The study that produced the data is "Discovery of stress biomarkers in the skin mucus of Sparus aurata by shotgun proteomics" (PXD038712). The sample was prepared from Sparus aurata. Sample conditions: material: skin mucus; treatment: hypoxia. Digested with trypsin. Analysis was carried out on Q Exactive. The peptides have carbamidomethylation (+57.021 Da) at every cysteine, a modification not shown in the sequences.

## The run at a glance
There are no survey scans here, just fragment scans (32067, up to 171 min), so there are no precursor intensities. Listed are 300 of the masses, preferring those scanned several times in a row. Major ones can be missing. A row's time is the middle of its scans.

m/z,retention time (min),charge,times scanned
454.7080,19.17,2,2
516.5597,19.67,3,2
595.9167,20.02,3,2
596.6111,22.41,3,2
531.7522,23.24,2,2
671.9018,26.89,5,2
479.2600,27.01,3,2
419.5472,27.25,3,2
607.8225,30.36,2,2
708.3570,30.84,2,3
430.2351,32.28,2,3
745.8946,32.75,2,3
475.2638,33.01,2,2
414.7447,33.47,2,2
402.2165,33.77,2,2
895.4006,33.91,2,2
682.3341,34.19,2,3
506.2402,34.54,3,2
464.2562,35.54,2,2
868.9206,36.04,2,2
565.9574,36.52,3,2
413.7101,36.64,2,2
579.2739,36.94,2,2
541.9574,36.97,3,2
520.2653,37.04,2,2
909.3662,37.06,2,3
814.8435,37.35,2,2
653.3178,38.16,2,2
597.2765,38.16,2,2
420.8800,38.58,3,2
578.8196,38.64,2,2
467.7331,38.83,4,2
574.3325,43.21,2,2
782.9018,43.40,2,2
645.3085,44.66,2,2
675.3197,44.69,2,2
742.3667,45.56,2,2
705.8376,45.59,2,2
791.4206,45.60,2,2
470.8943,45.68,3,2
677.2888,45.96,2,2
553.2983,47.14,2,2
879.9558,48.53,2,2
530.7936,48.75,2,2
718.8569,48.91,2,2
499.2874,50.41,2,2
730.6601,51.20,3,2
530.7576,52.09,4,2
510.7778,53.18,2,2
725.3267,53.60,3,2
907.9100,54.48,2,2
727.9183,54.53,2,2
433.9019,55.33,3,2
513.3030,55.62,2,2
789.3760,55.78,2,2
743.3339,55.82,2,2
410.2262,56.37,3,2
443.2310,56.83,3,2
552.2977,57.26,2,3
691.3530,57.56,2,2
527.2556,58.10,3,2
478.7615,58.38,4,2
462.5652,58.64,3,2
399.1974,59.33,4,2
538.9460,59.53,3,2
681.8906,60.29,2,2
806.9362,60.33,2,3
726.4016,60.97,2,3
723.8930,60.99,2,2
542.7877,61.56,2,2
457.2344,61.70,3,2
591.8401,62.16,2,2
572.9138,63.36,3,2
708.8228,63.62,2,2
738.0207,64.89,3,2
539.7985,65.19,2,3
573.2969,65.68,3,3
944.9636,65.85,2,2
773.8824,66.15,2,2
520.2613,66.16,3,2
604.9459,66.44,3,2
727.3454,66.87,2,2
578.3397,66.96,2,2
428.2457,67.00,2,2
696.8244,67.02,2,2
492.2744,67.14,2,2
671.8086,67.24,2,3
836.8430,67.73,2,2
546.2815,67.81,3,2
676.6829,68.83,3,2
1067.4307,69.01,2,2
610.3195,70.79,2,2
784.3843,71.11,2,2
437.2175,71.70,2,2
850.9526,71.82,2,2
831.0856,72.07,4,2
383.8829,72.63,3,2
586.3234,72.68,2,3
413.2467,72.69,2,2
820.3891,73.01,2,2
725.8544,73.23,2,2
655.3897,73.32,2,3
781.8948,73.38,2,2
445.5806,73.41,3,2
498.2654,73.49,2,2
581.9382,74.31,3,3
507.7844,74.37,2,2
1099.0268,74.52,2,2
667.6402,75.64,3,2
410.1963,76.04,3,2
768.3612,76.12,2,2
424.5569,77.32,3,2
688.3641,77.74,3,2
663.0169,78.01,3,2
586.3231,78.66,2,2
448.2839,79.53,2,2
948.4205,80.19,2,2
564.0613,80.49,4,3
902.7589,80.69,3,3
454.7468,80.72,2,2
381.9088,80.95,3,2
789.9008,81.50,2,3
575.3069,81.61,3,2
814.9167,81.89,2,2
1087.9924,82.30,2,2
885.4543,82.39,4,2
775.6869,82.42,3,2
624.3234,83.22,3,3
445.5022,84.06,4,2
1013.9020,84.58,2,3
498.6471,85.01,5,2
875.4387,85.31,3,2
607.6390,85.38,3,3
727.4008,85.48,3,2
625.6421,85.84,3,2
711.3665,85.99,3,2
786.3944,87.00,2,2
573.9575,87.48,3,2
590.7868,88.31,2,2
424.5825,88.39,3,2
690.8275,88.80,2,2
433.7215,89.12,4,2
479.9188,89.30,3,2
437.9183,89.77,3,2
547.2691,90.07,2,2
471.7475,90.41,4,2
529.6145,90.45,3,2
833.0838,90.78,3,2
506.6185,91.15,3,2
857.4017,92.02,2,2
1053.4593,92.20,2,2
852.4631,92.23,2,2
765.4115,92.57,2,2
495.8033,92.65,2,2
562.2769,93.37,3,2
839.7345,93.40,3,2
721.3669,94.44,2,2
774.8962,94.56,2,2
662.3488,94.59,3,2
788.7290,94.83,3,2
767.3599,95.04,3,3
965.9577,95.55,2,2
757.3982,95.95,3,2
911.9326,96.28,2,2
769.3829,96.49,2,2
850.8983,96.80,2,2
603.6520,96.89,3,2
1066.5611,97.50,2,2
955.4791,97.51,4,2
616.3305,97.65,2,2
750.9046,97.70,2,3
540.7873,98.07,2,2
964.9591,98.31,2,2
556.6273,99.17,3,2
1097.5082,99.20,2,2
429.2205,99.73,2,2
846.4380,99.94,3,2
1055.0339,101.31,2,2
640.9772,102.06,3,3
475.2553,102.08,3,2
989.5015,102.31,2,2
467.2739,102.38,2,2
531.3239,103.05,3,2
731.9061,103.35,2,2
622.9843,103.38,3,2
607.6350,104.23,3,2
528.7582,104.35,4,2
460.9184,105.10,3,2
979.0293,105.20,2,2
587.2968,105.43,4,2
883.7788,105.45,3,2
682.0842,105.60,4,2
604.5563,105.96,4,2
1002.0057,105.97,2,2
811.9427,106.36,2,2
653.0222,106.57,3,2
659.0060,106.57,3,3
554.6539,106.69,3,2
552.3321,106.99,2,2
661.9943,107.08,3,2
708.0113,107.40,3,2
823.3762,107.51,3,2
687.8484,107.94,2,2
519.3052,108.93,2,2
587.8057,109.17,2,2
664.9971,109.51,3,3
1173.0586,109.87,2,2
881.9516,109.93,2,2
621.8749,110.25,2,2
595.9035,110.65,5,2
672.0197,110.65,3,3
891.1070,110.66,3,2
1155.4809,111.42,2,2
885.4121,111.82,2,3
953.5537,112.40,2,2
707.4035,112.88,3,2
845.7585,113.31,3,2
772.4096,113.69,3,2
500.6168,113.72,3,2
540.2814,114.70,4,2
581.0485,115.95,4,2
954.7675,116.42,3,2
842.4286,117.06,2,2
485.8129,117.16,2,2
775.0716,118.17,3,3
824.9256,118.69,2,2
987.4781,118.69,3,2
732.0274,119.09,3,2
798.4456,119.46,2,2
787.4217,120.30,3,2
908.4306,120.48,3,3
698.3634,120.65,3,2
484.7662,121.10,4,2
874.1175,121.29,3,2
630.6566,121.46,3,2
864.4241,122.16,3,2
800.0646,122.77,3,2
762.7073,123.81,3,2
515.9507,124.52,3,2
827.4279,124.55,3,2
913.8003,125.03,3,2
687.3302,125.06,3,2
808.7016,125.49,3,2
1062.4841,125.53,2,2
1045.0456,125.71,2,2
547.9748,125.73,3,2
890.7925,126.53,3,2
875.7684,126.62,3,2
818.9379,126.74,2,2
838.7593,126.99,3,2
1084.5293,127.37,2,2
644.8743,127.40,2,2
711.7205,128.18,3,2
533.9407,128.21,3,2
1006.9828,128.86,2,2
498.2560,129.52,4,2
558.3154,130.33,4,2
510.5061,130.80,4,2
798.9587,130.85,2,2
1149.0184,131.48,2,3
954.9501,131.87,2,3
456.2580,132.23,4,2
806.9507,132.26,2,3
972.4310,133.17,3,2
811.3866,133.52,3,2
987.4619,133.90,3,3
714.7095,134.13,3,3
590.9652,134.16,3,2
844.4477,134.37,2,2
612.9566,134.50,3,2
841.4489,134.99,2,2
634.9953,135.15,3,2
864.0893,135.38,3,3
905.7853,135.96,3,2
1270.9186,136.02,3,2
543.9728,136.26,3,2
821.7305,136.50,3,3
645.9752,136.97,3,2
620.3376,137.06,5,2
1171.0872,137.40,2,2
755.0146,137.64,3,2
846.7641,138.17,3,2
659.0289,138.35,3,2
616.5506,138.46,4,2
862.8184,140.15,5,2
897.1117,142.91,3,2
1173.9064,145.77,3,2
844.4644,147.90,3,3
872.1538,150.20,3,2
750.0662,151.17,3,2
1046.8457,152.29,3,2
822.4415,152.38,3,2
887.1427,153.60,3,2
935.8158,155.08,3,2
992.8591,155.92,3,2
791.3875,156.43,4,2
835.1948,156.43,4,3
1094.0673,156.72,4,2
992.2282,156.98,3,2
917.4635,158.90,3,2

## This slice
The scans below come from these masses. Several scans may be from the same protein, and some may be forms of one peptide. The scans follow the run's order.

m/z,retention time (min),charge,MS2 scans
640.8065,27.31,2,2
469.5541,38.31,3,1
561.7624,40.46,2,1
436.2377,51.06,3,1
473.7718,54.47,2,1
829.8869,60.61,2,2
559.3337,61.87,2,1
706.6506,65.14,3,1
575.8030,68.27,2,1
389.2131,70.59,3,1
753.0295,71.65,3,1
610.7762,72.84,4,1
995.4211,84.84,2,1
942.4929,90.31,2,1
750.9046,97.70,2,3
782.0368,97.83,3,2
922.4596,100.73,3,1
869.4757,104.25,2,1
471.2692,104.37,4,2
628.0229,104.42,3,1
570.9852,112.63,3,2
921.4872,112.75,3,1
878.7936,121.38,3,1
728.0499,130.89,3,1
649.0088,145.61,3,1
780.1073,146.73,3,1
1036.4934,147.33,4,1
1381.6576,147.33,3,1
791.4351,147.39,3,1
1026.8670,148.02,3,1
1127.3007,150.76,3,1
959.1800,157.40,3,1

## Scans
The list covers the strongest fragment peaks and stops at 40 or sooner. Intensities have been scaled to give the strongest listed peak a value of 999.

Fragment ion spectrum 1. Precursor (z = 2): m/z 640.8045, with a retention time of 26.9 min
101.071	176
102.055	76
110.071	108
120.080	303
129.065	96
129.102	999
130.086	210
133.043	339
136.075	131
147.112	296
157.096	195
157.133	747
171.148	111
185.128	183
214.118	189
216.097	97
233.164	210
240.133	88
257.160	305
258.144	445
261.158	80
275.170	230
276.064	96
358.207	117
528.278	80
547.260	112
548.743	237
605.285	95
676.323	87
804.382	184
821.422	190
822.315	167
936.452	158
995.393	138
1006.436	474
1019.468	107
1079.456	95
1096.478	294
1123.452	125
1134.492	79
Explained peaks: 129.102 (y1-H2O); 157.133 (a2); 1006.436 (b8); 258.144 (y2-NH3); 133.043 (Imm-C(cam)); 257.160 (y2-H2O); 120.080 (Imm-F); 147.112 (y1); 1096.478 (y8); 548.743 (y8^2); 275.170 (y2); 130.086 (y1-NH3); 821.422 (y6); 185.128 (b2); 101.071 (Imm-Q); 936.452 (y7); 547.260 (internal DFRQ); 276.064 (internal CD); 1079.456 (y8-NH3); 605.285 (y9^2); 1134.492 (b9)
Likeliest peptide: ALCDFRQDQK (99%)
Source protein: Desmoplakin b (LOC115591463, A0A671W225)

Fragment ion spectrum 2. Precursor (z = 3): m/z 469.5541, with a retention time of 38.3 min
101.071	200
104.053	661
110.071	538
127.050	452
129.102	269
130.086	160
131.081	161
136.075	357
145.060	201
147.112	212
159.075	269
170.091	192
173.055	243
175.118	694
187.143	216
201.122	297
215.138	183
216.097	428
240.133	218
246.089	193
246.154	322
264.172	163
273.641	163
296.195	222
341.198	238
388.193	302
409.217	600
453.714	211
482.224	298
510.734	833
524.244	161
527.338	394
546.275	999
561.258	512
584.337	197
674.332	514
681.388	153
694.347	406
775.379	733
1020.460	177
Explained peaks: 546.275 (y4); 510.734 (y9^2); 775.379 (y6); 175.118 (y1); 104.053 (Imm-M); 409.217 (y3); 110.071 (Imm-H); 674.332 (y5); 561.258 (y10^2); 216.097 (internal TGG); 136.075 (Imm-Y); 246.154 (y2); 388.193 (y6^2); 482.224 (y8^2); 159.075 (internal TG); 173.055 (b2); 187.143 (internal LT-CO); 453.714 (y7^2); 145.060 (a2); 101.071 (Imm-Q); 246.089 (internal GGM); 215.138 (internal LT); 1020.460 (y9); 273.641 (y4^2); 131.081 (internal TG-CO)
Likeliest peptide: GDLTGGMTQHYAR (99%)
Source protein: Desmoplakin b (LOC115591463, A0A671W225)

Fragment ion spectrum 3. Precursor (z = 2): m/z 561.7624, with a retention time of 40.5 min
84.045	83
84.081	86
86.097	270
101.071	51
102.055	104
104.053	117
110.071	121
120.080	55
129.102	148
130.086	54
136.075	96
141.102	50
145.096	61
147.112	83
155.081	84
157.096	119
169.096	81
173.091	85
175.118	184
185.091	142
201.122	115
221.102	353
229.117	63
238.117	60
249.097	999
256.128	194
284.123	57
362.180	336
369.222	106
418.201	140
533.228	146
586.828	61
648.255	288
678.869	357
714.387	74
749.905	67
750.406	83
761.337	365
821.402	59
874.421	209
Explained peaks: 249.097 (b2); 761.337 (y6); 221.102 (a2); 362.180 (b3); 648.255 (y5); 86.097 (Imm-L/I); 874.421 (y7); 175.118 (y1); 533.228 (y4); 418.201 (y3); 110.071 (Imm-H); 201.122 (internal LD-CO); 102.055 (Imm-E); 84.045 (a1); 229.117 (internal LD); 101.071 (Imm-Q)
Likeliest peptide: (-17.03)-QHLLDDNER (99%)
Source protein: Desmoplakin b (LOC115591463, A0A671W225)

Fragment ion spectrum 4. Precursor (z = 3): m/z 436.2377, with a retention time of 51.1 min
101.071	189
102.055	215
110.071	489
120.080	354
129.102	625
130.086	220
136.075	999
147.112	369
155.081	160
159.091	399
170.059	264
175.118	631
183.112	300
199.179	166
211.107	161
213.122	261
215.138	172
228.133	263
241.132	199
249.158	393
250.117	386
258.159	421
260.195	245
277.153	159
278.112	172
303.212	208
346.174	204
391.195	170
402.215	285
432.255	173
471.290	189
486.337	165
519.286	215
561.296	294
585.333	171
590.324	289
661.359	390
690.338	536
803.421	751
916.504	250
Explained peaks: 136.075 (Imm-Y); 803.421 (y6); 175.118 (y1); 690.338 (y5); 561.296 (y4); 402.215 (y6^2); 228.133 (b2); 916.504 (y7); 102.055 (Imm-E); 303.212 (y2); 432.255 (y3); 391.195 (b3); 211.107 (b2-NH3)
Likeliest peptide: LNYLLEEEKR (99%)
Source protein: Desmoplakin b (LOC115591463, A0A671W225)

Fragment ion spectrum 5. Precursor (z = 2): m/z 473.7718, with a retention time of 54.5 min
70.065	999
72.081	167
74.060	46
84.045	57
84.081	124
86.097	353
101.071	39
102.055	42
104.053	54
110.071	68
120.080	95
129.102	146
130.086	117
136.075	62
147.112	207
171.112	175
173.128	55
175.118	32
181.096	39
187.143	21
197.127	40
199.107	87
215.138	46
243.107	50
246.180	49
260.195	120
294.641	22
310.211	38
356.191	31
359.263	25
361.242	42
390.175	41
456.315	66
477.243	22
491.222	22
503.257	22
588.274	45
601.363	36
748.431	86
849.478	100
Explained peaks: 70.065 (Imm-P); 86.097 (Imm-L/I); 147.112 (y1); 171.112 (a2); 72.081 (Imm-V); 129.102 (y1-H2O); 84.081 (Imm-K-NH3); 130.086 (y1-NH3); 849.478 (y7); 120.080 (Imm-F); 199.107 (b2); 748.431 (y6); 84.045 (Imm-Q-NH3); 243.107 (internal NQ); 246.180 (y2); 74.060 (Imm-T); 588.274 (b5); 390.175 (internal FNQ); 181.096 (b2-H2O); 101.071 (Imm-Q); 601.363 (y5); 356.191 (internal NQL); 359.263 (y3); 491.222 (internal TFNQ); 503.257 (internal FNQL)
Likeliest peptide: PTFNQLVK (99%)
Source protein: Desmoplakin b (LOC115591463, A0A671W225)

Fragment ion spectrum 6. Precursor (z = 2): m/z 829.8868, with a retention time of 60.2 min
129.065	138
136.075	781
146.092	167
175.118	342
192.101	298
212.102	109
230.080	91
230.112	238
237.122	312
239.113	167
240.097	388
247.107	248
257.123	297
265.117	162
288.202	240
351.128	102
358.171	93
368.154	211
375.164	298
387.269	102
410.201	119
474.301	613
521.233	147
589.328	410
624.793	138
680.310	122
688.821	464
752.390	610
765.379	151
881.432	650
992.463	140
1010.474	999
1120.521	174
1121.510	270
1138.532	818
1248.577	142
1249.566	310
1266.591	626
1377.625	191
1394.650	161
Explained peaks: 1010.474 (y8); 1138.532 (y9); 136.075 (Imm-Y); 881.432 (y7); 1266.591 (y10); 474.301 (y4); 752.390 (y6); 688.821 (y11-H2O^2); 589.328 (y5); 175.118 (y1); 237.122 (a2); 1249.566 (y10-NH3); 375.164 (b3-H2O); 257.123 (internal QQ); 1121.510 (y9-NH3); 247.107 (b2-H2O); 288.202 (y2); 230.112 (internal TQ); 1377.625 (y11-NH3); 1120.521 (y9-H2O); 265.117 (b2); 1394.650 (y11); 521.233 (b4); 1248.577 (y10-H2O); 992.463 (y8-H2O); 624.793 (y10-H2O^2); 212.102 (internal TQ-H2O); 387.269 (y3); 358.171 (internal TQQ)
Likeliest peptide: YTQQQEEYDSVLR (99%)
Source protein: Desmoplakin b (LOC115591463, A0A671W225)

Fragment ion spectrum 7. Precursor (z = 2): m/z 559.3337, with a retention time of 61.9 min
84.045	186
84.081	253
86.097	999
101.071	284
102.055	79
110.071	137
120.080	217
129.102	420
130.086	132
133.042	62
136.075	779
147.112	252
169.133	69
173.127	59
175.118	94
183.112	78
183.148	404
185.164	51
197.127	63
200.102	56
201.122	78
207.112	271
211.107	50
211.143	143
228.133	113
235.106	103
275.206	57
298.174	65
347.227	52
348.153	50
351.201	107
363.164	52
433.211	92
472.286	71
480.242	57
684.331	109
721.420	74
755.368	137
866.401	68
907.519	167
Explained peaks: 86.097 (Imm-L/I); 129.102 (y1-H2O); 183.148 (a2); 84.081 (Imm-K-NH3); 147.112 (y1); 120.080 (Imm-F); 84.045 (Imm-E-H2O); 907.519 (y8); 211.143 (b2); 130.086 (y1-NH3); 102.055 (Imm-E); 721.420 (y6); 298.174 (b3); 275.206 (y2); 348.153 (internal FEA)
Likeliest peptide: PLSVFEAVKK (99%)
Source protein: Desmoplakin b (LOC115591463, A0A671W225)

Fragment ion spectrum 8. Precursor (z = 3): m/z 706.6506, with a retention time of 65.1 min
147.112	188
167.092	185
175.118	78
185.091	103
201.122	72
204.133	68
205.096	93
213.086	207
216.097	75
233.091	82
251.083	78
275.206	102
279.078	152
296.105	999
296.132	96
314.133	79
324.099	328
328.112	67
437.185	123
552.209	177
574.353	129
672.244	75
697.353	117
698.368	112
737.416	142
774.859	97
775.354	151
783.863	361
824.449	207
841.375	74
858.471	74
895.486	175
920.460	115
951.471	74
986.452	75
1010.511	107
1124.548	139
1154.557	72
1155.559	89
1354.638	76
Explained peaks: 296.105 (a2); 783.863 (y14^2); 324.099 (b2); 213.086 (internal DP); 824.449 (y7); 147.112 (y1); 552.209 (b4); 895.486 (y8); 775.354 (y14-NH3^2); 737.416 (y6); 1124.548 (y10); 574.353 (y5); 437.185 (b3); 1010.511 (y9); 185.091 (internal DP-CO); 275.206 (y2); 774.859 (y14-H2O^2); 314.133 (internal PDT); 1354.638 (y12); 672.244 (internal PDTEND); 841.375 (y15^2); 328.112 (internal DPD)
Likeliest peptide: CYLDPDTENDASYGELKK (99%)
Source protein: Desmoplakin b (LOC115591463, A0A671W225)

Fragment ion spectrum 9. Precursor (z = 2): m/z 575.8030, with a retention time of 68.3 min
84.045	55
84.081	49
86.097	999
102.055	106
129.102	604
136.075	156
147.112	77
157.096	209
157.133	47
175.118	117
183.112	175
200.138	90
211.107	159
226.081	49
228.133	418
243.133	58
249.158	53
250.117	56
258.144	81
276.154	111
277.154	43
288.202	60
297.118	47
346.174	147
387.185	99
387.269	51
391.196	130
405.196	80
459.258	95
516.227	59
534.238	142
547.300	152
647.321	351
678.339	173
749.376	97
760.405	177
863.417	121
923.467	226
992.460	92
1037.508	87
Compared with scan 4, the neutral mass is about 156.10 Da lighter. Shared peaks include scan 4's b2 and b3. Moved by the same mass: scan 4's y2 to 147.112 (y1 here), y3 to 276.154 (y2 here), y4 to 405.196 (y3 here), y5 to 534.238 (y4 here), y6 to 647.321 (y5 here).
Explained peaks: 86.097 (Imm-L/I); 129.102 (y1-H2O); 228.133 (b2); 647.321 (y5); 923.467 (y7); 760.405 (y6); 211.107 (b2-NH3); 136.075 (Imm-Y); 534.238 (y4); 391.196 (b3); 276.154 (y2); 102.055 (Imm-E); 387.185 (y3-H2O); 200.138 (a2); 1037.508 (y8); 258.144 (y2-H2O); 405.196 (y3); 147.112 (y1); 516.227 (y4-H2O); 243.133 (internal LE); 84.045 (Imm-E-H2O); 249.158 (internal YL-CO); 84.081 (Imm-K-NH3); 277.154 (internal YL)
Likeliest peptide: LNYLLEEEK (99%)
Source protein: Desmoplakin b (LOC115591463, A0A671W225)
Likely also present: GVENAMCVLR/2 at m/z 574.78, with 157.096 (b2); 175.118 (y1); 288.202 (y2); 387.269 (y3); 547.300 (y4); 678.339 (y5); 749.376 (y6); 863.417 (y7); 992.460 (y8)

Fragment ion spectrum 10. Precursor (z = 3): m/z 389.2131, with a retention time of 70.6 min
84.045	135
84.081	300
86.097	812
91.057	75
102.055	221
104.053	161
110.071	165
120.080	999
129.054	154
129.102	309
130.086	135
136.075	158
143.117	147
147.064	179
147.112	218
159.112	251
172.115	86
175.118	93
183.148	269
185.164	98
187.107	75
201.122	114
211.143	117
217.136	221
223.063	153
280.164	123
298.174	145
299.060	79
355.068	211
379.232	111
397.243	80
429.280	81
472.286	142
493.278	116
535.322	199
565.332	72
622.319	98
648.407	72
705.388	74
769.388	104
Explained peaks: 120.080 (Imm-F); 86.097 (Imm-L/I); 129.102 (y1-H2O); 84.081 (Imm-K-NH3); 183.148 (a2); 159.112 (internal SV-CO); 102.055 (Imm-E); 147.112 (y1); 104.053 (Imm-M); 298.174 (b3); 84.045 (Imm-E-H2O); 130.086 (y1-NH3); 280.164 (b3-H2O); 211.143 (b2); 493.278 (y4); 201.122 (internal LS); 379.232 (b4-H2O); 769.388 (y6); 622.319 (y5); 429.280 (y4-CH4SO); 397.243 (b4); 187.107 (internal SV); 705.388 (y6-CH4SO)
Likeliest peptide: PLSVFEAM(+15.99)KK (99%)
Source protein: Desmoplakin b (LOC115591463, A0A671W225)

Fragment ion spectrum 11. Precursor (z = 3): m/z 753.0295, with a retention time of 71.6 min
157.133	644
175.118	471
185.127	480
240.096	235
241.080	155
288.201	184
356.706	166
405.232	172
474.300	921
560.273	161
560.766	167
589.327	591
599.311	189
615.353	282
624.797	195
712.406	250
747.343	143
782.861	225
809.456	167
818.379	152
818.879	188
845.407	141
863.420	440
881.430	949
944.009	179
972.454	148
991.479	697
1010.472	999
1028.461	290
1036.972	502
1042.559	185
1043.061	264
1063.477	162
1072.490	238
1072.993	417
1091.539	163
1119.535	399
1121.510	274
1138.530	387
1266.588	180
Relative to scan 6, this peptide measures about 598.31 Da heavier. The peaks in common include scan 6's y1, y2, y4, y5, y7, y8, y9 and y10. Moved by the same mass: that scan's b2 to 863.420 (b7 here), b4 to 1119.535 (b9 here).
Explained peaks: 1010.472 (y8); 881.430 (y7); 474.300 (y4); 991.479 (b8); 157.133 (a2); 589.327 (y5); 1036.972 (y16^2); 185.127 (b2); 175.118 (y1); 863.420 (b7); 1072.993 (y17^2 iso1); 1119.535 (b9); 1138.530 (y9); 1028.461 (y16-NH3^2); 1121.510 (y9-NH3); 1072.490 (y17^2); 624.797 (y10-H2O^2); 599.311 (b5); 288.201 (y2); 1266.588 (y10); 560.766 (y9-H2O^2); 1091.539 (a9); 1063.477 (y17-H2O^2); 560.273 (b9^2); 972.454 (y15^2); 747.343 (parent-NH3^3); 845.407 (b7-H2O)
Likeliest peptide: LAEERYTQQQEEYDSVLR (99%)
Source protein: Desmoplakin b (LOC115591463, A0A671W225)

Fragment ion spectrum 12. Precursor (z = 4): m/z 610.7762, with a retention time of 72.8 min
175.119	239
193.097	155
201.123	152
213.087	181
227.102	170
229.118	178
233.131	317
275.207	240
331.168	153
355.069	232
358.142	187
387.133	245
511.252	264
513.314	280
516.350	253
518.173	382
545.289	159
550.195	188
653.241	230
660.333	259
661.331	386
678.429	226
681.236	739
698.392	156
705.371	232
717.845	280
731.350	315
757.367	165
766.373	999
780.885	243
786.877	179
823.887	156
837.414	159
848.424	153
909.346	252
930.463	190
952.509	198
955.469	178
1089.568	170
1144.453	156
Explained peaks: 766.373 (y14^2); 681.236 (b5); 518.173 (b4); 717.845 (y13^2); 511.252 (y14^3); 660.333 (y12^2); 516.350 (y5); 909.346 (b7); 387.133 (internal PEC); 275.207 (y2); 653.241 (a5); 952.509 (y9); 550.195 (internal PECY); 358.142 (b3); 213.087 (internal DP); 229.118 (internal LD); 227.102 (internal PE); 1089.568 (y10); 757.367 (y14-H2O^2); 545.289 (y10^2); 823.887 (y15^2); 201.123 (internal LD-CO)
Likeliest peptide: MPECYLDPDTEHDASYGALKK (99%)
Source protein: Desmoplakin b (LOC115591463, A0A671W225)

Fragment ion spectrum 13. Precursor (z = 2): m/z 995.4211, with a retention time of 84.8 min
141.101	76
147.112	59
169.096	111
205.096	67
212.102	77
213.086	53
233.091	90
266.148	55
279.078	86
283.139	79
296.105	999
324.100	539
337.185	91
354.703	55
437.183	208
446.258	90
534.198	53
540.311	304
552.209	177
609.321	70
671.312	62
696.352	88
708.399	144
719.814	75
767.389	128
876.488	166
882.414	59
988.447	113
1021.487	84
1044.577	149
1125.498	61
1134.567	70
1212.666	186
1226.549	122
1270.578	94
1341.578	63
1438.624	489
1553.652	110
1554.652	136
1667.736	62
Compared with scan 8, this peptide measures about 128.10 Da lighter. The peaks in common include scan 8's b2, b3, b4 and y1. Moved by the same mass: scan 8's y5 to 446.258 (y4 here), y6 to 609.321 (y5 here), y7 to 696.352 (y6 here), y8 to 767.389 (y7 here), y9 to 882.414 (y8 here).
Explained peaks: 296.105 (a2); 324.100 (b2); 1438.624 (y13); 437.183 (b3); 552.209 (b4); 1554.652 (y14 iso1); 767.389 (y7); 1226.549 (y11); 1553.652 (y14); 446.258 (y4); 696.352 (y6); 719.814 (y13^2); 609.321 (y5); 1341.578 (y12); 1125.498 (y10); 147.112 (y1); 882.414 (y8); 534.198 (b4-H2O); 213.086 (internal DP)
Likeliest peptide: CYLDPDTENDASYGELK (99%)
Source protein: Desmoplakin b (LOC115591463, A0A671W225)
Likely also present: GPQPGYAGPYPGQPNYGAPAPAPAPAPPAQK/3 at m/z 995.50, with 283.139 (b3); 540.311 (y5); 671.312 (b7); 708.399 (y7); 876.488 (y9); 988.447 (b10); 1044.577 (y11); 1212.666 (y13); 1270.578 (b13)

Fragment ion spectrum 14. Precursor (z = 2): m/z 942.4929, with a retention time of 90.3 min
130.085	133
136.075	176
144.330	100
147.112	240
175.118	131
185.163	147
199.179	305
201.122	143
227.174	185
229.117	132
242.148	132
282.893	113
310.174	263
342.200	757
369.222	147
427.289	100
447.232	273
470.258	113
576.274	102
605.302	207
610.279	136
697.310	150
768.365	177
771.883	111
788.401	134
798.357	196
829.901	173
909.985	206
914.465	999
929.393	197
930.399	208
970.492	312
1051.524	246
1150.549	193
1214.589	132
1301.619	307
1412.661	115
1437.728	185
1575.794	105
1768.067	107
Explained peaks: 914.465 (y7); 342.200 (b3); 970.492 (b8); 1301.619 (y10); 199.179 (a2); 447.232 (y3); 310.174 (y2); 1051.524 (y8); 147.112 (y1); 605.302 (internal PQLEH); 1437.728 (b12); 227.174 (b2); 768.365 (internal PQLEHY); 136.075 (Imm-Y); 201.122 (internal LD-CO); 130.085 (y1-NH3); 242.148 (internal LQ); 229.117 (internal LD); 1214.589 (y9); 1412.661 (y11-NH3); 470.258 (internal LDLQ); 771.883 (y12^2); 576.274 (y4)
Likeliest peptide: LLDLQSYHPQLEHYK (90%)
Source protein: Desmoplakin b (LOC115591463, A0A671W225)

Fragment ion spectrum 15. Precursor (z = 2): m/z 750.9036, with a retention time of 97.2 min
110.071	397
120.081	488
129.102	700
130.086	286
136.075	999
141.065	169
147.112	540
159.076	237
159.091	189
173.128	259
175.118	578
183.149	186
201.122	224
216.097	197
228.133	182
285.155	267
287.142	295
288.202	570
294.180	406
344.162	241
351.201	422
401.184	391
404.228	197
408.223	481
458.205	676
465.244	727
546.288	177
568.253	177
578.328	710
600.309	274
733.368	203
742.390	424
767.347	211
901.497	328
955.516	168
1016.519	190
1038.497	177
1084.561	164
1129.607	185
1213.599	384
Explained peaks: 175.118 (y1); 288.202 (y2); 742.390 (parent-NH3^2); 1213.599 (b10); 901.497 (y7); 600.309 (b5); 216.097 (b2); 1016.519 (y8); 1129.607 (y9); 546.288 (y4); 955.516 (b8); 1084.561 (b9)
Likeliest peptide: NTRIDLLEEELR (99%)
Source protein: Desmoplakin b (LOC115591463, A0A671W225)

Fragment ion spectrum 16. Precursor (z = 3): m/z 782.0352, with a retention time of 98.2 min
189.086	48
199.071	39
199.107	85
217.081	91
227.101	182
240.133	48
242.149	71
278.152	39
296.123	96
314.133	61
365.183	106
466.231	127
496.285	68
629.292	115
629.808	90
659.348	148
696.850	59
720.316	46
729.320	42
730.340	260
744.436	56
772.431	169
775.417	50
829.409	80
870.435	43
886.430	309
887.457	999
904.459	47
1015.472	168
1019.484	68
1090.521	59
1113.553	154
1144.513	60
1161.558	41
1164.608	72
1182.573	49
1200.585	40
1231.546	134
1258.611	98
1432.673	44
Explained peaks: 887.457 (b7); 886.430 (y8); 730.340 (y6); 227.101 (internal PE); 772.431 (b6); 1015.472 (y9); 1113.553 (b9); 659.348 (b5); 1231.546 (y11); 466.231 (y4); 629.292 (y5); 365.183 (y3); 296.123 (internal PES-H2O); 217.081 (internal ES); 199.107 (internal PE-CO); 829.409 (y7); 496.285 (b4); 314.133 (internal PES); 1144.513 (y10); 744.436 (a6); 1182.573 (b10-H2O); 240.133 (b4-NH3^2); 189.086 (internal TS); 720.316 (y13-H2O^2); 870.435 (b7-NH3); 729.320 (y13^2); 1200.585 (b10); 199.071 (internal ES-H2O); 278.152 (y2)
Likeliest peptide: RPELYLDPESEEGVTYTSMK (99%)
Source protein: Desmoplakin b (LOC115591463, A0A671W225)

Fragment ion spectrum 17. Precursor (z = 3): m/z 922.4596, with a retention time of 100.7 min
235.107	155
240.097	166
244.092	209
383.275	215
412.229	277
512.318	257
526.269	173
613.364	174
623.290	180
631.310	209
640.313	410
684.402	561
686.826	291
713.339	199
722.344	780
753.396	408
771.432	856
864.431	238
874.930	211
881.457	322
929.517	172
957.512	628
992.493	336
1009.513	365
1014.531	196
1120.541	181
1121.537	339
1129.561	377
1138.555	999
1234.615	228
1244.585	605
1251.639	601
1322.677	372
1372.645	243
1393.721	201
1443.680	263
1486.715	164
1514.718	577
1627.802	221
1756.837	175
Explained peaks: 1138.555 (y9); 771.432 (b7); 722.344 (b13^2); 957.512 (b8); 1244.585 (b11); 1251.639 (y10); 1514.718 (b14); 684.402 (b6); 640.313 (y5); 753.396 (y6); 1129.561 (b10); 1322.677 (y11); 1009.513 (y8); 1121.537 (y9-NH3); 992.493 (y8-NH3); 881.457 (y7); 686.826 (b12^2); 412.229 (y3); 1443.680 (b13); 512.318 (b4); 1372.645 (b12); 864.431 (y7-NH3); 1234.615 (y10-NH3); 1627.802 (b15); 383.275 (b3); 244.092 (internal DQ); 1393.721 (y12); 713.339 (b13-H2O^2); 1014.531 (b9); 1120.541 (b20^2); 623.290 (y5-NH3); 1756.837 (b16); 613.364 (b5); 526.269 (y4); 929.517 (a8); 1486.715 (a14)
Likeliest peptide: RLIETASWGDDQAAIEQQLNNHQK (99%)
Source protein: Desmoplakin b (LOC115591463, A0A671W225)

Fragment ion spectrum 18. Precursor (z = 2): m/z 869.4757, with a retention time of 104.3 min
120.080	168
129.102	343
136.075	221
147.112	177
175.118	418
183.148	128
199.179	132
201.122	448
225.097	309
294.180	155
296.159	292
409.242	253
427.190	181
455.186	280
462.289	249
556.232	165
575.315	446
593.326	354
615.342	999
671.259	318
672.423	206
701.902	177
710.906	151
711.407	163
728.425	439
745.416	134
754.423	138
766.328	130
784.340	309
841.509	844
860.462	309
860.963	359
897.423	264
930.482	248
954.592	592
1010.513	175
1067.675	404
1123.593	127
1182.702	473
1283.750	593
Explained peaks: 615.342 (y5); 841.509 (y7); 1283.750 (y11); 954.592 (y8); 1182.702 (y10); 728.425 (y6); 175.118 (y1); 1067.675 (y9); 860.963 (parent-H2O^2 iso1); 671.259 (b6); 860.462 (parent-H2O^2); 225.097 (internal SH); 784.340 (b7); 455.186 (b4); 897.423 (b8); 427.190 (a4); 701.902 (y12-H2O^2); 1010.513 (b9); 556.232 (b5); 711.407 (y12^2 iso1); 710.906 (y12^2); 754.423 (y13^2); 745.416 (y13-H2O^2); 766.328 (b7-H2O); 1123.593 (b10)
Likeliest peptide: TESHTDLILLPITER (99%)
Source protein: Desmoplakin b (LOC115591463, A0A671W225)

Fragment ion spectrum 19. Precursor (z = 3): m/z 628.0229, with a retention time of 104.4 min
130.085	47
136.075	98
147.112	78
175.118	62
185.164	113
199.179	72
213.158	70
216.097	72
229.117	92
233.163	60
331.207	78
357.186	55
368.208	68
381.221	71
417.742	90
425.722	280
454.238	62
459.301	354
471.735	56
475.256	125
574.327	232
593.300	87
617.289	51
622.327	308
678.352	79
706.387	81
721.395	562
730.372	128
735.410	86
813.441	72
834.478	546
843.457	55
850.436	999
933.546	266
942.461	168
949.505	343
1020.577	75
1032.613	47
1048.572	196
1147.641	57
Explained peaks: 850.436 (b8); 721.395 (y6); 834.478 (y7); 459.301 (y4); 949.505 (b9); 622.327 (b6); 425.722 (b8^2); 933.546 (y8); 574.327 (y5); 1048.572 (b10); 475.256 (b9^2); 185.164 (internal VI-CO); 229.117 (internal LD); 417.742 (y7^2); 735.410 (b7); 147.112 (y1); 1020.577 (a10); 213.158 (internal VI); 368.208 (b7^2); 454.238 (b4); 1147.641 (y10); 357.186 (b3); 130.085 (y1-NH3); 1032.613 (y9)
Likeliest peptide: AREPPALDVVIFDGVRK (99%)
Source protein: Desmoplakin b (LOC115591463, A0A671W225)

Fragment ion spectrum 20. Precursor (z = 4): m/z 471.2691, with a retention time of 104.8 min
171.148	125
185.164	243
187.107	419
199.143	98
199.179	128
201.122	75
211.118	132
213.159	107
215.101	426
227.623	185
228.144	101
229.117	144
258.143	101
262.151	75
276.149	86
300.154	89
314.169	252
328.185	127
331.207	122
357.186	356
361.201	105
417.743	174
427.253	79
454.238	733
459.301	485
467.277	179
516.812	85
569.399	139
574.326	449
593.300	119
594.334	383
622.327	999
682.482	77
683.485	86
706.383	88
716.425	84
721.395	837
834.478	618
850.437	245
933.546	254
The same neutral mass as scan 19, in a different charge state and at about the same time. The peaks in common include that scan's b6, b8, y4, y5, y6, y7, y7^2 and y8.
Explained peaks: 622.327 (b6); 721.395 (y6); 454.238 (b4); 834.478 (y7); 459.301 (y4); 574.326 (y5); 215.101 (internal DV); 187.107 (internal DV-CO); 594.334 (a6); 357.186 (b3); 933.546 (y8); 314.169 (internal DVV); 850.437 (b8); 185.164 (internal VI-CO); 227.623 (b4^2); 467.277 (y8^2); 417.743 (y7^2); 229.117 (internal LD); 211.118 (b2-NH3); 328.185 (internal LDV); 171.148 (internal VV-CO); 213.159 (internal VI); 361.201 (y6^2); 228.144 (b2); 199.143 (internal VV); 300.154 (internal ALD); 276.149 (b5^2); 516.812 (y9^2); 427.253 (internal LDVV); 201.122 (internal LD-CO)
Likeliest peptide: AREPPALDVVIFDGVRK (99%)
Source protein: Desmoplakin b (LOC115591463, A0A671W225)

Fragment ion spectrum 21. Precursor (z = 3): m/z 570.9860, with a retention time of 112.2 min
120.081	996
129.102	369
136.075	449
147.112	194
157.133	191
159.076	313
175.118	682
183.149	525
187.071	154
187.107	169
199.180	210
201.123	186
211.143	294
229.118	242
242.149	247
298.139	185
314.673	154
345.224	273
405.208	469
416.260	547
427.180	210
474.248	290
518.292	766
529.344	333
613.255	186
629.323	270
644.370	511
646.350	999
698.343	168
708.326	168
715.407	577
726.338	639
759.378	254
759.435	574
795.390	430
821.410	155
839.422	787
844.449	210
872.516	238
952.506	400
Explained peaks: 646.350 (y5); 839.422 (b8); 518.292 (y4); 175.118 (y1); 726.338 (b7); 759.435 (y6); 405.208 (y3); 952.506 (b9); 159.076 (internal TG); 629.323 (y5-NH3); 242.149 (internal LQ); 872.516 (y7); 613.255 (b6); 698.343 (a7); 708.326 (b7-H2O); 821.410 (b8-H2O); 314.673 (y5-H2O^2)
Likeliest peptide: TESHTGLILLQITER (99%)
Source protein: Desmoplakin b (LOC115591463, A0A671W225)

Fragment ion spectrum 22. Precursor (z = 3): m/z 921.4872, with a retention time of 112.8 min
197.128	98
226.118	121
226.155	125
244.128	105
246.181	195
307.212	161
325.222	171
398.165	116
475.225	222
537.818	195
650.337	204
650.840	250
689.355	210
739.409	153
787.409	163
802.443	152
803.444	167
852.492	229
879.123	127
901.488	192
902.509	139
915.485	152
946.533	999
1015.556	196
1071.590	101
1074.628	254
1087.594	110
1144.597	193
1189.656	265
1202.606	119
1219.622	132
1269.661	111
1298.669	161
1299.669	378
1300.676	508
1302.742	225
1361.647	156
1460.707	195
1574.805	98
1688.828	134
Explained peaks: 946.533 (y8); 1299.669 (b23-H2O^2); 1189.656 (y10); 1074.628 (y9); 852.492 (b8); 1302.742 (y11); 1015.556 (b9); 537.818 (y9^2); 246.181 (y2); 1460.707 (b13); 1144.597 (b10); 325.222 (b3); 787.409 (b14^2); 307.212 (b3-H2O); 1361.647 (b12); 739.409 (b7); 915.485 (parent-H2O^3); 1688.828 (b15); 1219.622 (y21^2); 226.155 (b2); 1202.606 (b21^2); 244.128 (internal DK); 197.128 (internal PV)
Likeliest peptide: KPVSAQQLYECGVLDKPTFNQLVK (98%)
Source protein: Desmoplakin b (LOC115591463, A0A671W225)

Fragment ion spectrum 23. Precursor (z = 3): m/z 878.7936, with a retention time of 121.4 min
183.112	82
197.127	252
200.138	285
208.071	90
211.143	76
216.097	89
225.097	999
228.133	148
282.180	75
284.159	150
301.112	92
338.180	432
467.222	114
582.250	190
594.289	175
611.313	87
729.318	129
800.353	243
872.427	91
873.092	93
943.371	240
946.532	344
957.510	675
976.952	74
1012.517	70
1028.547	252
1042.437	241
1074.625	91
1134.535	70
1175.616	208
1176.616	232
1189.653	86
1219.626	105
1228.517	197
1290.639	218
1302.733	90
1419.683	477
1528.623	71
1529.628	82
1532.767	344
Against scan 22, this peptide measures about 128.08 Da lighter. Recurring here: that scan's y8, y9, y10, y11 and y21^2. Moved by the same mass: that scan's b7 to 611.313 (b6 here).
Explained peaks: 946.532 (y8); 197.127 (b2); 594.289 (b6-NH3); 284.159 (b3); 1219.626 (y21^2); 1074.625 (y9); 1302.733 (y11); 611.313 (b6); 1189.653 (y10); 1012.517 (y17^2)
Likeliest peptide: PVSAQQLYECGVLDKPTFNQLVK (90%)
Source protein: Desmoplakin b (LOC115591463, A0A671W225)

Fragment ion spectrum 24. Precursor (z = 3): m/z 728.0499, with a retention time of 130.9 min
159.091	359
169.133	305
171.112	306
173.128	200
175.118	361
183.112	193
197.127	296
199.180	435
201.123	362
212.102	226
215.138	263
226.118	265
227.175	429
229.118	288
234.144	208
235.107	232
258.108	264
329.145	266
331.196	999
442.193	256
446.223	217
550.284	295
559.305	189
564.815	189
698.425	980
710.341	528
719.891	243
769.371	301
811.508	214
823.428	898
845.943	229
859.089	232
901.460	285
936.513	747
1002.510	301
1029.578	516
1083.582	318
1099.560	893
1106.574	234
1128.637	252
Explained peaks: 331.196 (y3); 823.428 (b8); 1099.560 (y10); 936.513 (b9); 710.341 (b7); 199.180 (internal LL-CO); 227.175 (internal LL); 201.123 (internal EV-CO); 1083.582 (b10); 171.112 (internal GL); 1002.510 (y9); 550.284 (y10^2); 229.118 (internal EV); 901.460 (y8); 442.193 (internal PTNE); 446.223 (y4); 234.144 (y2); 559.305 (y5)
Likeliest peptide: TEAHTGLLLFPTNEVLDPSK (99%)
Source protein: Desmoplakin b (LOC115591463, A0A671W225)

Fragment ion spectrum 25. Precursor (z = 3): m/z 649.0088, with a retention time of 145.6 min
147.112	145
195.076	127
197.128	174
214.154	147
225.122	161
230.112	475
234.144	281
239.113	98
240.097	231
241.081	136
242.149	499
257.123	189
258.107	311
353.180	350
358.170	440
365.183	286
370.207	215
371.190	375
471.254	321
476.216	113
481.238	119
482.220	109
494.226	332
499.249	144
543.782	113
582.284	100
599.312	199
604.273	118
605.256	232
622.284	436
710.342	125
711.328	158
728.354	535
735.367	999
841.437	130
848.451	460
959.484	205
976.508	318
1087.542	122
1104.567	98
Explained peaks: 735.367 (y6); 728.354 (b6); 242.149 (internal QL); 230.112 (b2); 848.451 (y7); 358.170 (b3); 622.284 (y5); 371.190 (internal LQE); 353.180 (internal LQE-H2O); 494.226 (y4); 471.254 (b4); 976.508 (y8); 258.107 (internal QE); 365.183 (y3); 234.144 (y2); 605.256 (y5-NH3); 240.097 (internal QE-H2O); 370.207 (internal QQL); 959.484 (y8-NH3); 599.312 (b5); 257.123 (internal QQ); 711.328 (b6-NH3); 214.154 (internal QL-CO); 147.112 (y1); 499.249 (internal QLQE); 841.437 (b7); 710.342 (b6-H2O); 1087.542 (y9-NH3); 604.273 (y5-H2O); 543.782 (y9-H2O^2); 476.216 (y4-H2O); 582.284 (b5-NH3); 1104.567 (y9)
Likeliest peptide: TQQLQELQQIIQEMSK (99%)
Source protein: Desmoplakin b (LOC115591463, A0A671W225)

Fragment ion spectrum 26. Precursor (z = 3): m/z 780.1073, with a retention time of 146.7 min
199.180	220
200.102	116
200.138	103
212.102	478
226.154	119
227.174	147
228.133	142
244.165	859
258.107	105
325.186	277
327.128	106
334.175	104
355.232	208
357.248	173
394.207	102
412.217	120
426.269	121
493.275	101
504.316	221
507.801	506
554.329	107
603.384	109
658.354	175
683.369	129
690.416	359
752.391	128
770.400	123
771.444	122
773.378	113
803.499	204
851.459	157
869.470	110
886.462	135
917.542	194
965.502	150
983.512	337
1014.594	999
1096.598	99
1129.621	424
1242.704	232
Explained peaks: 1014.594 (y9); 244.165 (y2); 507.801 (y9^2); 212.102 (internal PN); 1129.621 (y10); 690.416 (y6); 983.512 (b10); 325.186 (internal PNL); 1242.704 (y11); 504.316 (y4); 199.180 (a2); 355.232 (b3); 803.499 (y7); 917.542 (y8); 658.354 (internal PNLSVF); 357.248 (y3); 851.459 (b8-H2O); 965.502 (b10-H2O); 227.174 (b2); 228.133 (internal NL); 683.369 (b6); 752.391 (b7-H2O); 770.400 (b7); 426.269 (b4); 412.217 (internal PNLS); 226.154 (y2-H2O); 200.102 (internal QA); 869.470 (b8); 603.384 (y5); 554.329 (b5); 327.128 (internal DPN); 258.107 (internal QE); 334.175 (internal SVF); 200.138 (internal NL-CO); 1096.598 (b11)
Likeliest peptide: LLQAQESVGGILDPNLSVFLPK (99%)
Source protein: Desmoplakin b (LOC115591463, A0A671W225)

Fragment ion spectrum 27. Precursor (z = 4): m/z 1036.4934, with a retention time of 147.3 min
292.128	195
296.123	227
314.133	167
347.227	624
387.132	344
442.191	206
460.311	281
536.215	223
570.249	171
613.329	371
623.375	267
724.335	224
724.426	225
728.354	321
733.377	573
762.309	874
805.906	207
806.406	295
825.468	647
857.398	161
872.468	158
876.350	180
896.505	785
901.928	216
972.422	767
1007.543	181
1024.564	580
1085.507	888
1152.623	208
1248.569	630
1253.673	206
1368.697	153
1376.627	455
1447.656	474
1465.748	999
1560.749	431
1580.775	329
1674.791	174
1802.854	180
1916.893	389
Explained peaks: 1465.748 (y13); 1085.507 (b9); 762.309 (internal PECFLD); 896.505 (y8); 972.422 (b8); 825.468 (y7); 1248.569 (b10); 347.227 (y3); 1024.564 (y9); 733.377 (y13^2); 1447.656 (b12); 1376.627 (b11); 1560.749 (b13); 1916.893 (b16); 613.329 (b5); 387.132 (internal PEC); 1580.775 (y14); 728.354 (b6); 460.311 (y4); 623.375 (y5); 296.123 (internal PDT-H2O); 724.426 (y6); 724.335 (b12^2); 536.215 (internal CFLD); 901.928 (b15^2); 1152.623 (y10); 1253.673 (y11); 442.191 (internal PDTQ); 292.128 (internal YQ); 1007.543 (y9-NH3); 1802.854 (b15); 1674.791 (b14); 570.249 (internal PDTQQ); 314.133 (internal PDT); 857.398 (b7); 1368.697 (y12)
Likeliest peptide: DRDLIDEDLYQALNQNPECFLDPDTQQATTYISLK (99%)
Source protein: Desmoplakin b (LOC115591463, A0A671W225)

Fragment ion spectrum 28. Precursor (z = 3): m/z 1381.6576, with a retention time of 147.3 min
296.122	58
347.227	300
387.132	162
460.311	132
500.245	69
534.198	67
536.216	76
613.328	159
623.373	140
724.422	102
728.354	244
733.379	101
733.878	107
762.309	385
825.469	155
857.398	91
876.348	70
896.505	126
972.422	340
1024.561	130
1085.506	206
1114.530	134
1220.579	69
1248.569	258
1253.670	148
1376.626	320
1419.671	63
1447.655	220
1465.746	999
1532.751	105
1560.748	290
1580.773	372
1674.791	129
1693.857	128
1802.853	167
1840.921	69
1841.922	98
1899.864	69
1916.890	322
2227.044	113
Same neutral mass as scan 27, at another charge and at about the same time. Shared peaks include that scan's y6, y7, y8, y9, y11, y13, y13^2 and y14.
Explained peaks: 1465.746 (y13); 762.309 (internal PECFLD); 1580.773 (y14); 972.422 (b8); 1916.890 (b16); 1376.626 (b11); 347.227 (y3); 1560.748 (b13); 1248.569 (b10); 728.354 (b6); 1447.655 (b12); 1085.506 (b9); 1802.853 (b15); 387.132 (internal PEC); 613.328 (b5); 825.469 (y7); 1253.670 (y11); 623.373 (y5); 460.311 (y4); 1024.561 (y9); 1674.791 (b14); 1693.857 (y15); 896.505 (y8); 2227.044 (y19); 733.878 (y13^2 iso1); 1532.751 (a13); 724.422 (y6); 733.379 (y13^2); 1841.922 (y16 iso1); 857.398 (b7); 536.216 (internal CFLD); 1899.864 (b16-NH3); 1840.921 (y16); 1220.579 (a10); 500.245 (b4); 534.198 (internal PECF); 1419.671 (a12)
Likeliest peptide: DRDLIDEDLYQALNQNPECFLDPDTQQATTYISLK (99%)
Source protein: Desmoplakin b (LOC115591463, A0A671W225)

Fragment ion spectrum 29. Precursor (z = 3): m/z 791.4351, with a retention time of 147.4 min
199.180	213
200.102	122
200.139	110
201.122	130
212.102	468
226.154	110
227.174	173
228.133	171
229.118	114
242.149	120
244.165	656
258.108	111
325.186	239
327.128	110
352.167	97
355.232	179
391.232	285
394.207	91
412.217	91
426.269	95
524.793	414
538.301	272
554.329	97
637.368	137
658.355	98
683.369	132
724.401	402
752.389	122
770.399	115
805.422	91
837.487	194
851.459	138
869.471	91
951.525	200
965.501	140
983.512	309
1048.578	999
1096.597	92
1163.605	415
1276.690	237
Explained peaks: 1048.578 (y9); 244.165 (y2); 212.102 (internal PN); 1163.605 (y10); 524.793 (y9^2); 724.401 (y6); 983.512 (b10); 391.232 (y3); 538.301 (y4); 325.186 (internal PNL); 1276.690 (y11); 199.180 (a2); 951.525 (y8); 837.487 (y7); 355.232 (b3); 227.174 (b2); 228.133 (internal NL); 965.501 (b10-H2O); 851.459 (b8-H2O); 637.368 (y5); 683.369 (b6); 201.122 (internal LS); 752.389 (b7-H2O); 200.102 (internal QA); 242.149 (internal LQ); 770.399 (b7); 229.118 (internal LD); 258.108 (internal QE); 226.154 (y2-H2O); 200.139 (internal NL-CO); 327.128 (internal DPN); 658.355 (internal PNLSVF); 554.329 (b5); 426.269 (b4); 1096.597 (b11); 869.471 (b8); 412.217 (internal PNLS)
Likeliest peptide: LLQAQESVGGILDPNLSVFFPK (99%)
Source protein: Desmoplakin b (LOC115591463, A0A671W225)

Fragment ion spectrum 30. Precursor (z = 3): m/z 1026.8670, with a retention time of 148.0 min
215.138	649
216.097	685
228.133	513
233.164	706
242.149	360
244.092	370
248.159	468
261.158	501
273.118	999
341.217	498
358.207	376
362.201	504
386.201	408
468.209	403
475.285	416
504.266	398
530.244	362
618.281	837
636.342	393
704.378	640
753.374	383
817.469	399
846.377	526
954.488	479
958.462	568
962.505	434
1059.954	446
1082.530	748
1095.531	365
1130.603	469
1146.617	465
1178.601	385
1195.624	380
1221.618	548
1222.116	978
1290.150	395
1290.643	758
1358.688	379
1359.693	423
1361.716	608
Explained peaks: 273.118 (b3); 1222.116 (y21^2 iso1); 1290.643 (y22^2 iso1); 216.097 (b2); 958.462 (b17^2); 1221.618 (y21^2); 362.201 (y3); 341.217 (internal LLN); 248.159 (y2); 475.285 (y4); 386.201 (b4); 1290.150 (y22^2); 636.342 (b6); 1358.688 (b24^2); 358.207 (a4)
Likeliest peptide: SQGILHSFSGTETDRIWPYINSLLNTK via the M+1 peak (90%)
Source protein: GTP:AMP phosphotransferase AK3, mitochondrial (AK4, A0A671VDT3)

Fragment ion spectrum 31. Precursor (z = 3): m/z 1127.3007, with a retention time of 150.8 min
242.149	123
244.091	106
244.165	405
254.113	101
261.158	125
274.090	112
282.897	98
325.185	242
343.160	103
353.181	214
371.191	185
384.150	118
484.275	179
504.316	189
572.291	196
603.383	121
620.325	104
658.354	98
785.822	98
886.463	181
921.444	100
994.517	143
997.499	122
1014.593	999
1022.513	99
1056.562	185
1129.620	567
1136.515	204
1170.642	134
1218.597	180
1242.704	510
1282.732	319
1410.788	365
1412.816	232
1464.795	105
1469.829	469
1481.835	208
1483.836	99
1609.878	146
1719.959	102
Against scan 26, the neutral mass is about 1041.58 Da heavier. Shared peaks include that scan's y2, y4, y5, y9, y10 and y11.
Explained peaks: 1014.593 (y9); 1129.620 (y10); 1242.704 (y11); 1469.829 (y14); 244.165 (y2); 325.185 (internal PNL); 1412.816 (y13); 504.316 (y4); 1056.562 (y20^2); 261.158 (internal FL); 242.149 (internal LQ); 603.383 (y5); 658.354 (internal PNLSVF)
Likeliest peptide: GLIDKTSGLR(+0.98)LLQAQESVGGILDPNLSVFLPK (75%); GLIDKTSGLRLLQAQESVGGILDPNLSVFLPK via the M+1 peak (5%); none of these (20%)
Source protein: Desmoplakin b (LOC115591463, A0A671W225), if the peptide is right

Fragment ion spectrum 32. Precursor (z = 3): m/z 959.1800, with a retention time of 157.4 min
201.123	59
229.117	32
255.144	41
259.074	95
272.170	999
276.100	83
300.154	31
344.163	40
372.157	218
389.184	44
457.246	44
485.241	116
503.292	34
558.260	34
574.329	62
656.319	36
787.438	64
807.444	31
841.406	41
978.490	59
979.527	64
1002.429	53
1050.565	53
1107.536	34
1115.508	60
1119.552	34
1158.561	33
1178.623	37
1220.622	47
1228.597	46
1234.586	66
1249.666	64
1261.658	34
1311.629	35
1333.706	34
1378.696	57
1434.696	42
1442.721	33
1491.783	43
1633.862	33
Explained peaks: 272.170 (y2); 372.157 (b3-NH3); 485.241 (b4-NH3); 259.074 (b2-NH3); 276.100 (b2); 1249.666 (y12); 979.527 (y9); 201.123 (internal DI-CO); 1378.696 (y13); 1050.565 (y10); 389.184 (b3); 1491.783 (y14); 841.406 (b7-H2O); 255.144 (y2-NH3); 1178.623 (y11); 1158.561 (b10); 229.117 (internal DI); 807.444 (y7); 300.154 (internal DIA)
Likeliest peptide: QM(+15.99)LLLEDIADLLLEAQAATGHIIDPR (90%)
Source protein: Desmoplakin b (LOC115591463, A0A671W225)

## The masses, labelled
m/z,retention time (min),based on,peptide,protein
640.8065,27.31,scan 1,ALCDFRQDQK,Desmoplakin b (A0A671W225)
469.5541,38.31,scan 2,GDLTGGMTQHYAR,Desmoplakin b (A0A671W225)
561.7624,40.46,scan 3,(-17.03)-QHLLDDNER,Desmoplakin b (A0A671W225)
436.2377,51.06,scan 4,LNYLLEEEKR,Desmoplakin b (A0A671W225)
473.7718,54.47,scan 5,PTFNQLVK,Desmoplakin b (A0A671W225)
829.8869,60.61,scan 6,YTQQQEEYDSVLR,Desmoplakin b (A0A671W225)
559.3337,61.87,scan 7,PLSVFEAVKK,Desmoplakin b (A0A671W225)
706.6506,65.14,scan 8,CYLDPDTENDASYGELKK,Desmoplakin b (A0A671W225)
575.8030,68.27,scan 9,LNYLLEEEK,Desmoplakin b (A0A671W225)
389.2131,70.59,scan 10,PLSVFEAM(+15.99)KK,Desmoplakin b (A0A671W225)
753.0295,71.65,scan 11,LAEERYTQQQEEYDSVLR,Desmoplakin b (A0A671W225)
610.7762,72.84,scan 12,MPECYLDPDTEHDASYGALKK,Desmoplakin b (A0A671W225)
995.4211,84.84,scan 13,CYLDPDTENDASYGELK,Desmoplakin b (A0A671W225)
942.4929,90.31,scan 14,LLDLQSYHPQLEHYK,Desmoplakin b (A0A671W225)
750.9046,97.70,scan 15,NTRIDLLEEELR,Desmoplakin b (A0A671W225)
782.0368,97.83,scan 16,RPELYLDPESEEGVTYTSMK,Desmoplakin b (A0A671W225)
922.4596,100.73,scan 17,RLIETASWGDDQAAIEQQLNNHQK,Desmoplakin b (A0A671W225)
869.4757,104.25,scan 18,TESHTDLILLPITER,Desmoplakin b (A0A671W225)
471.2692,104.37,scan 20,AREPPALDVVIFDGVRK,Desmoplakin b (A0A671W225)
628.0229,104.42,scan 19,AREPPALDVVIFDGVRK,Desmoplakin b (A0A671W225)
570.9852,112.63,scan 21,TESHTGLILLQITER,Desmoplakin b (A0A671W225)
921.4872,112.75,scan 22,KPVSAQQLYECGVLDKPTFNQLVK,Desmoplakin b (A0A671W225)
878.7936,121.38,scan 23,PVSAQQLYECGVLDKPTFNQLVK,Desmoplakin b (A0A671W225)
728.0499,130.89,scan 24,TEAHTGLLLFPTNEVLDPSK,Desmoplakin b (A0A671W225)
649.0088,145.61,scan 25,TQQLQELQQIIQEMSK,Desmoplakin b (A0A671W225)
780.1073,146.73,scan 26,LLQAQESVGGILDPNLSVFLPK,Desmoplakin b (A0A671W225)
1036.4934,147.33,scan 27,DRDLIDEDLYQALNQNPECFLDPDTQQATTYISLK,Desmoplakin b (A0A671W225)
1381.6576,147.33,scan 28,DRDLIDEDLYQALNQNPECFLDPDTQQATTYISLK,Desmoplakin b (A0A671W225)
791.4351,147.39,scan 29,LLQAQESVGGILDPNLSVFFPK,Desmoplakin b (A0A671W225)
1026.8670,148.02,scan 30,SQGILHSFSGTETDRIWPYINSLLNTK via the M+1 peak,AK4
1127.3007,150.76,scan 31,GLIDKTSGLR(+0.98)LLQAQESVGGILDPNLSVFLPK (uncertain),"Desmoplakin b (A0A671W225), if the peptide is right"
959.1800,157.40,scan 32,QM(+15.99)LLLEDIADLLLEAQAATGHIIDPR,Desmoplakin b (A0A671W225)

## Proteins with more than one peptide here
- Scans 1, 2, 3, 4, 5, 6, 7, 8, 9, 10, 11, 12, 13, 14, 15, 16, 17, 18, 19, 20, 21, 22, 23, 24, 25, 26, 27, 28, 29 and 32: 28 peptides of Desmoplakin b (LOC115591463, A0A671W225). These scans cover residues 20-32, 222-245, 290-305, 491-500, 973-987, 1126-1137, 1209-1218, 1222-1239, 1347-1355, 1437-1453, 1655-1674, 1770-1795, 2080-2089, 2100-2121, 2323-2332, 2408-2422, 2435-2458, 2894-2908, 3116-3133, 3137-3156, 3315-3336, 3356-3376 and 3827-3861 of its 4676 residues. Scan 31 may belong here too.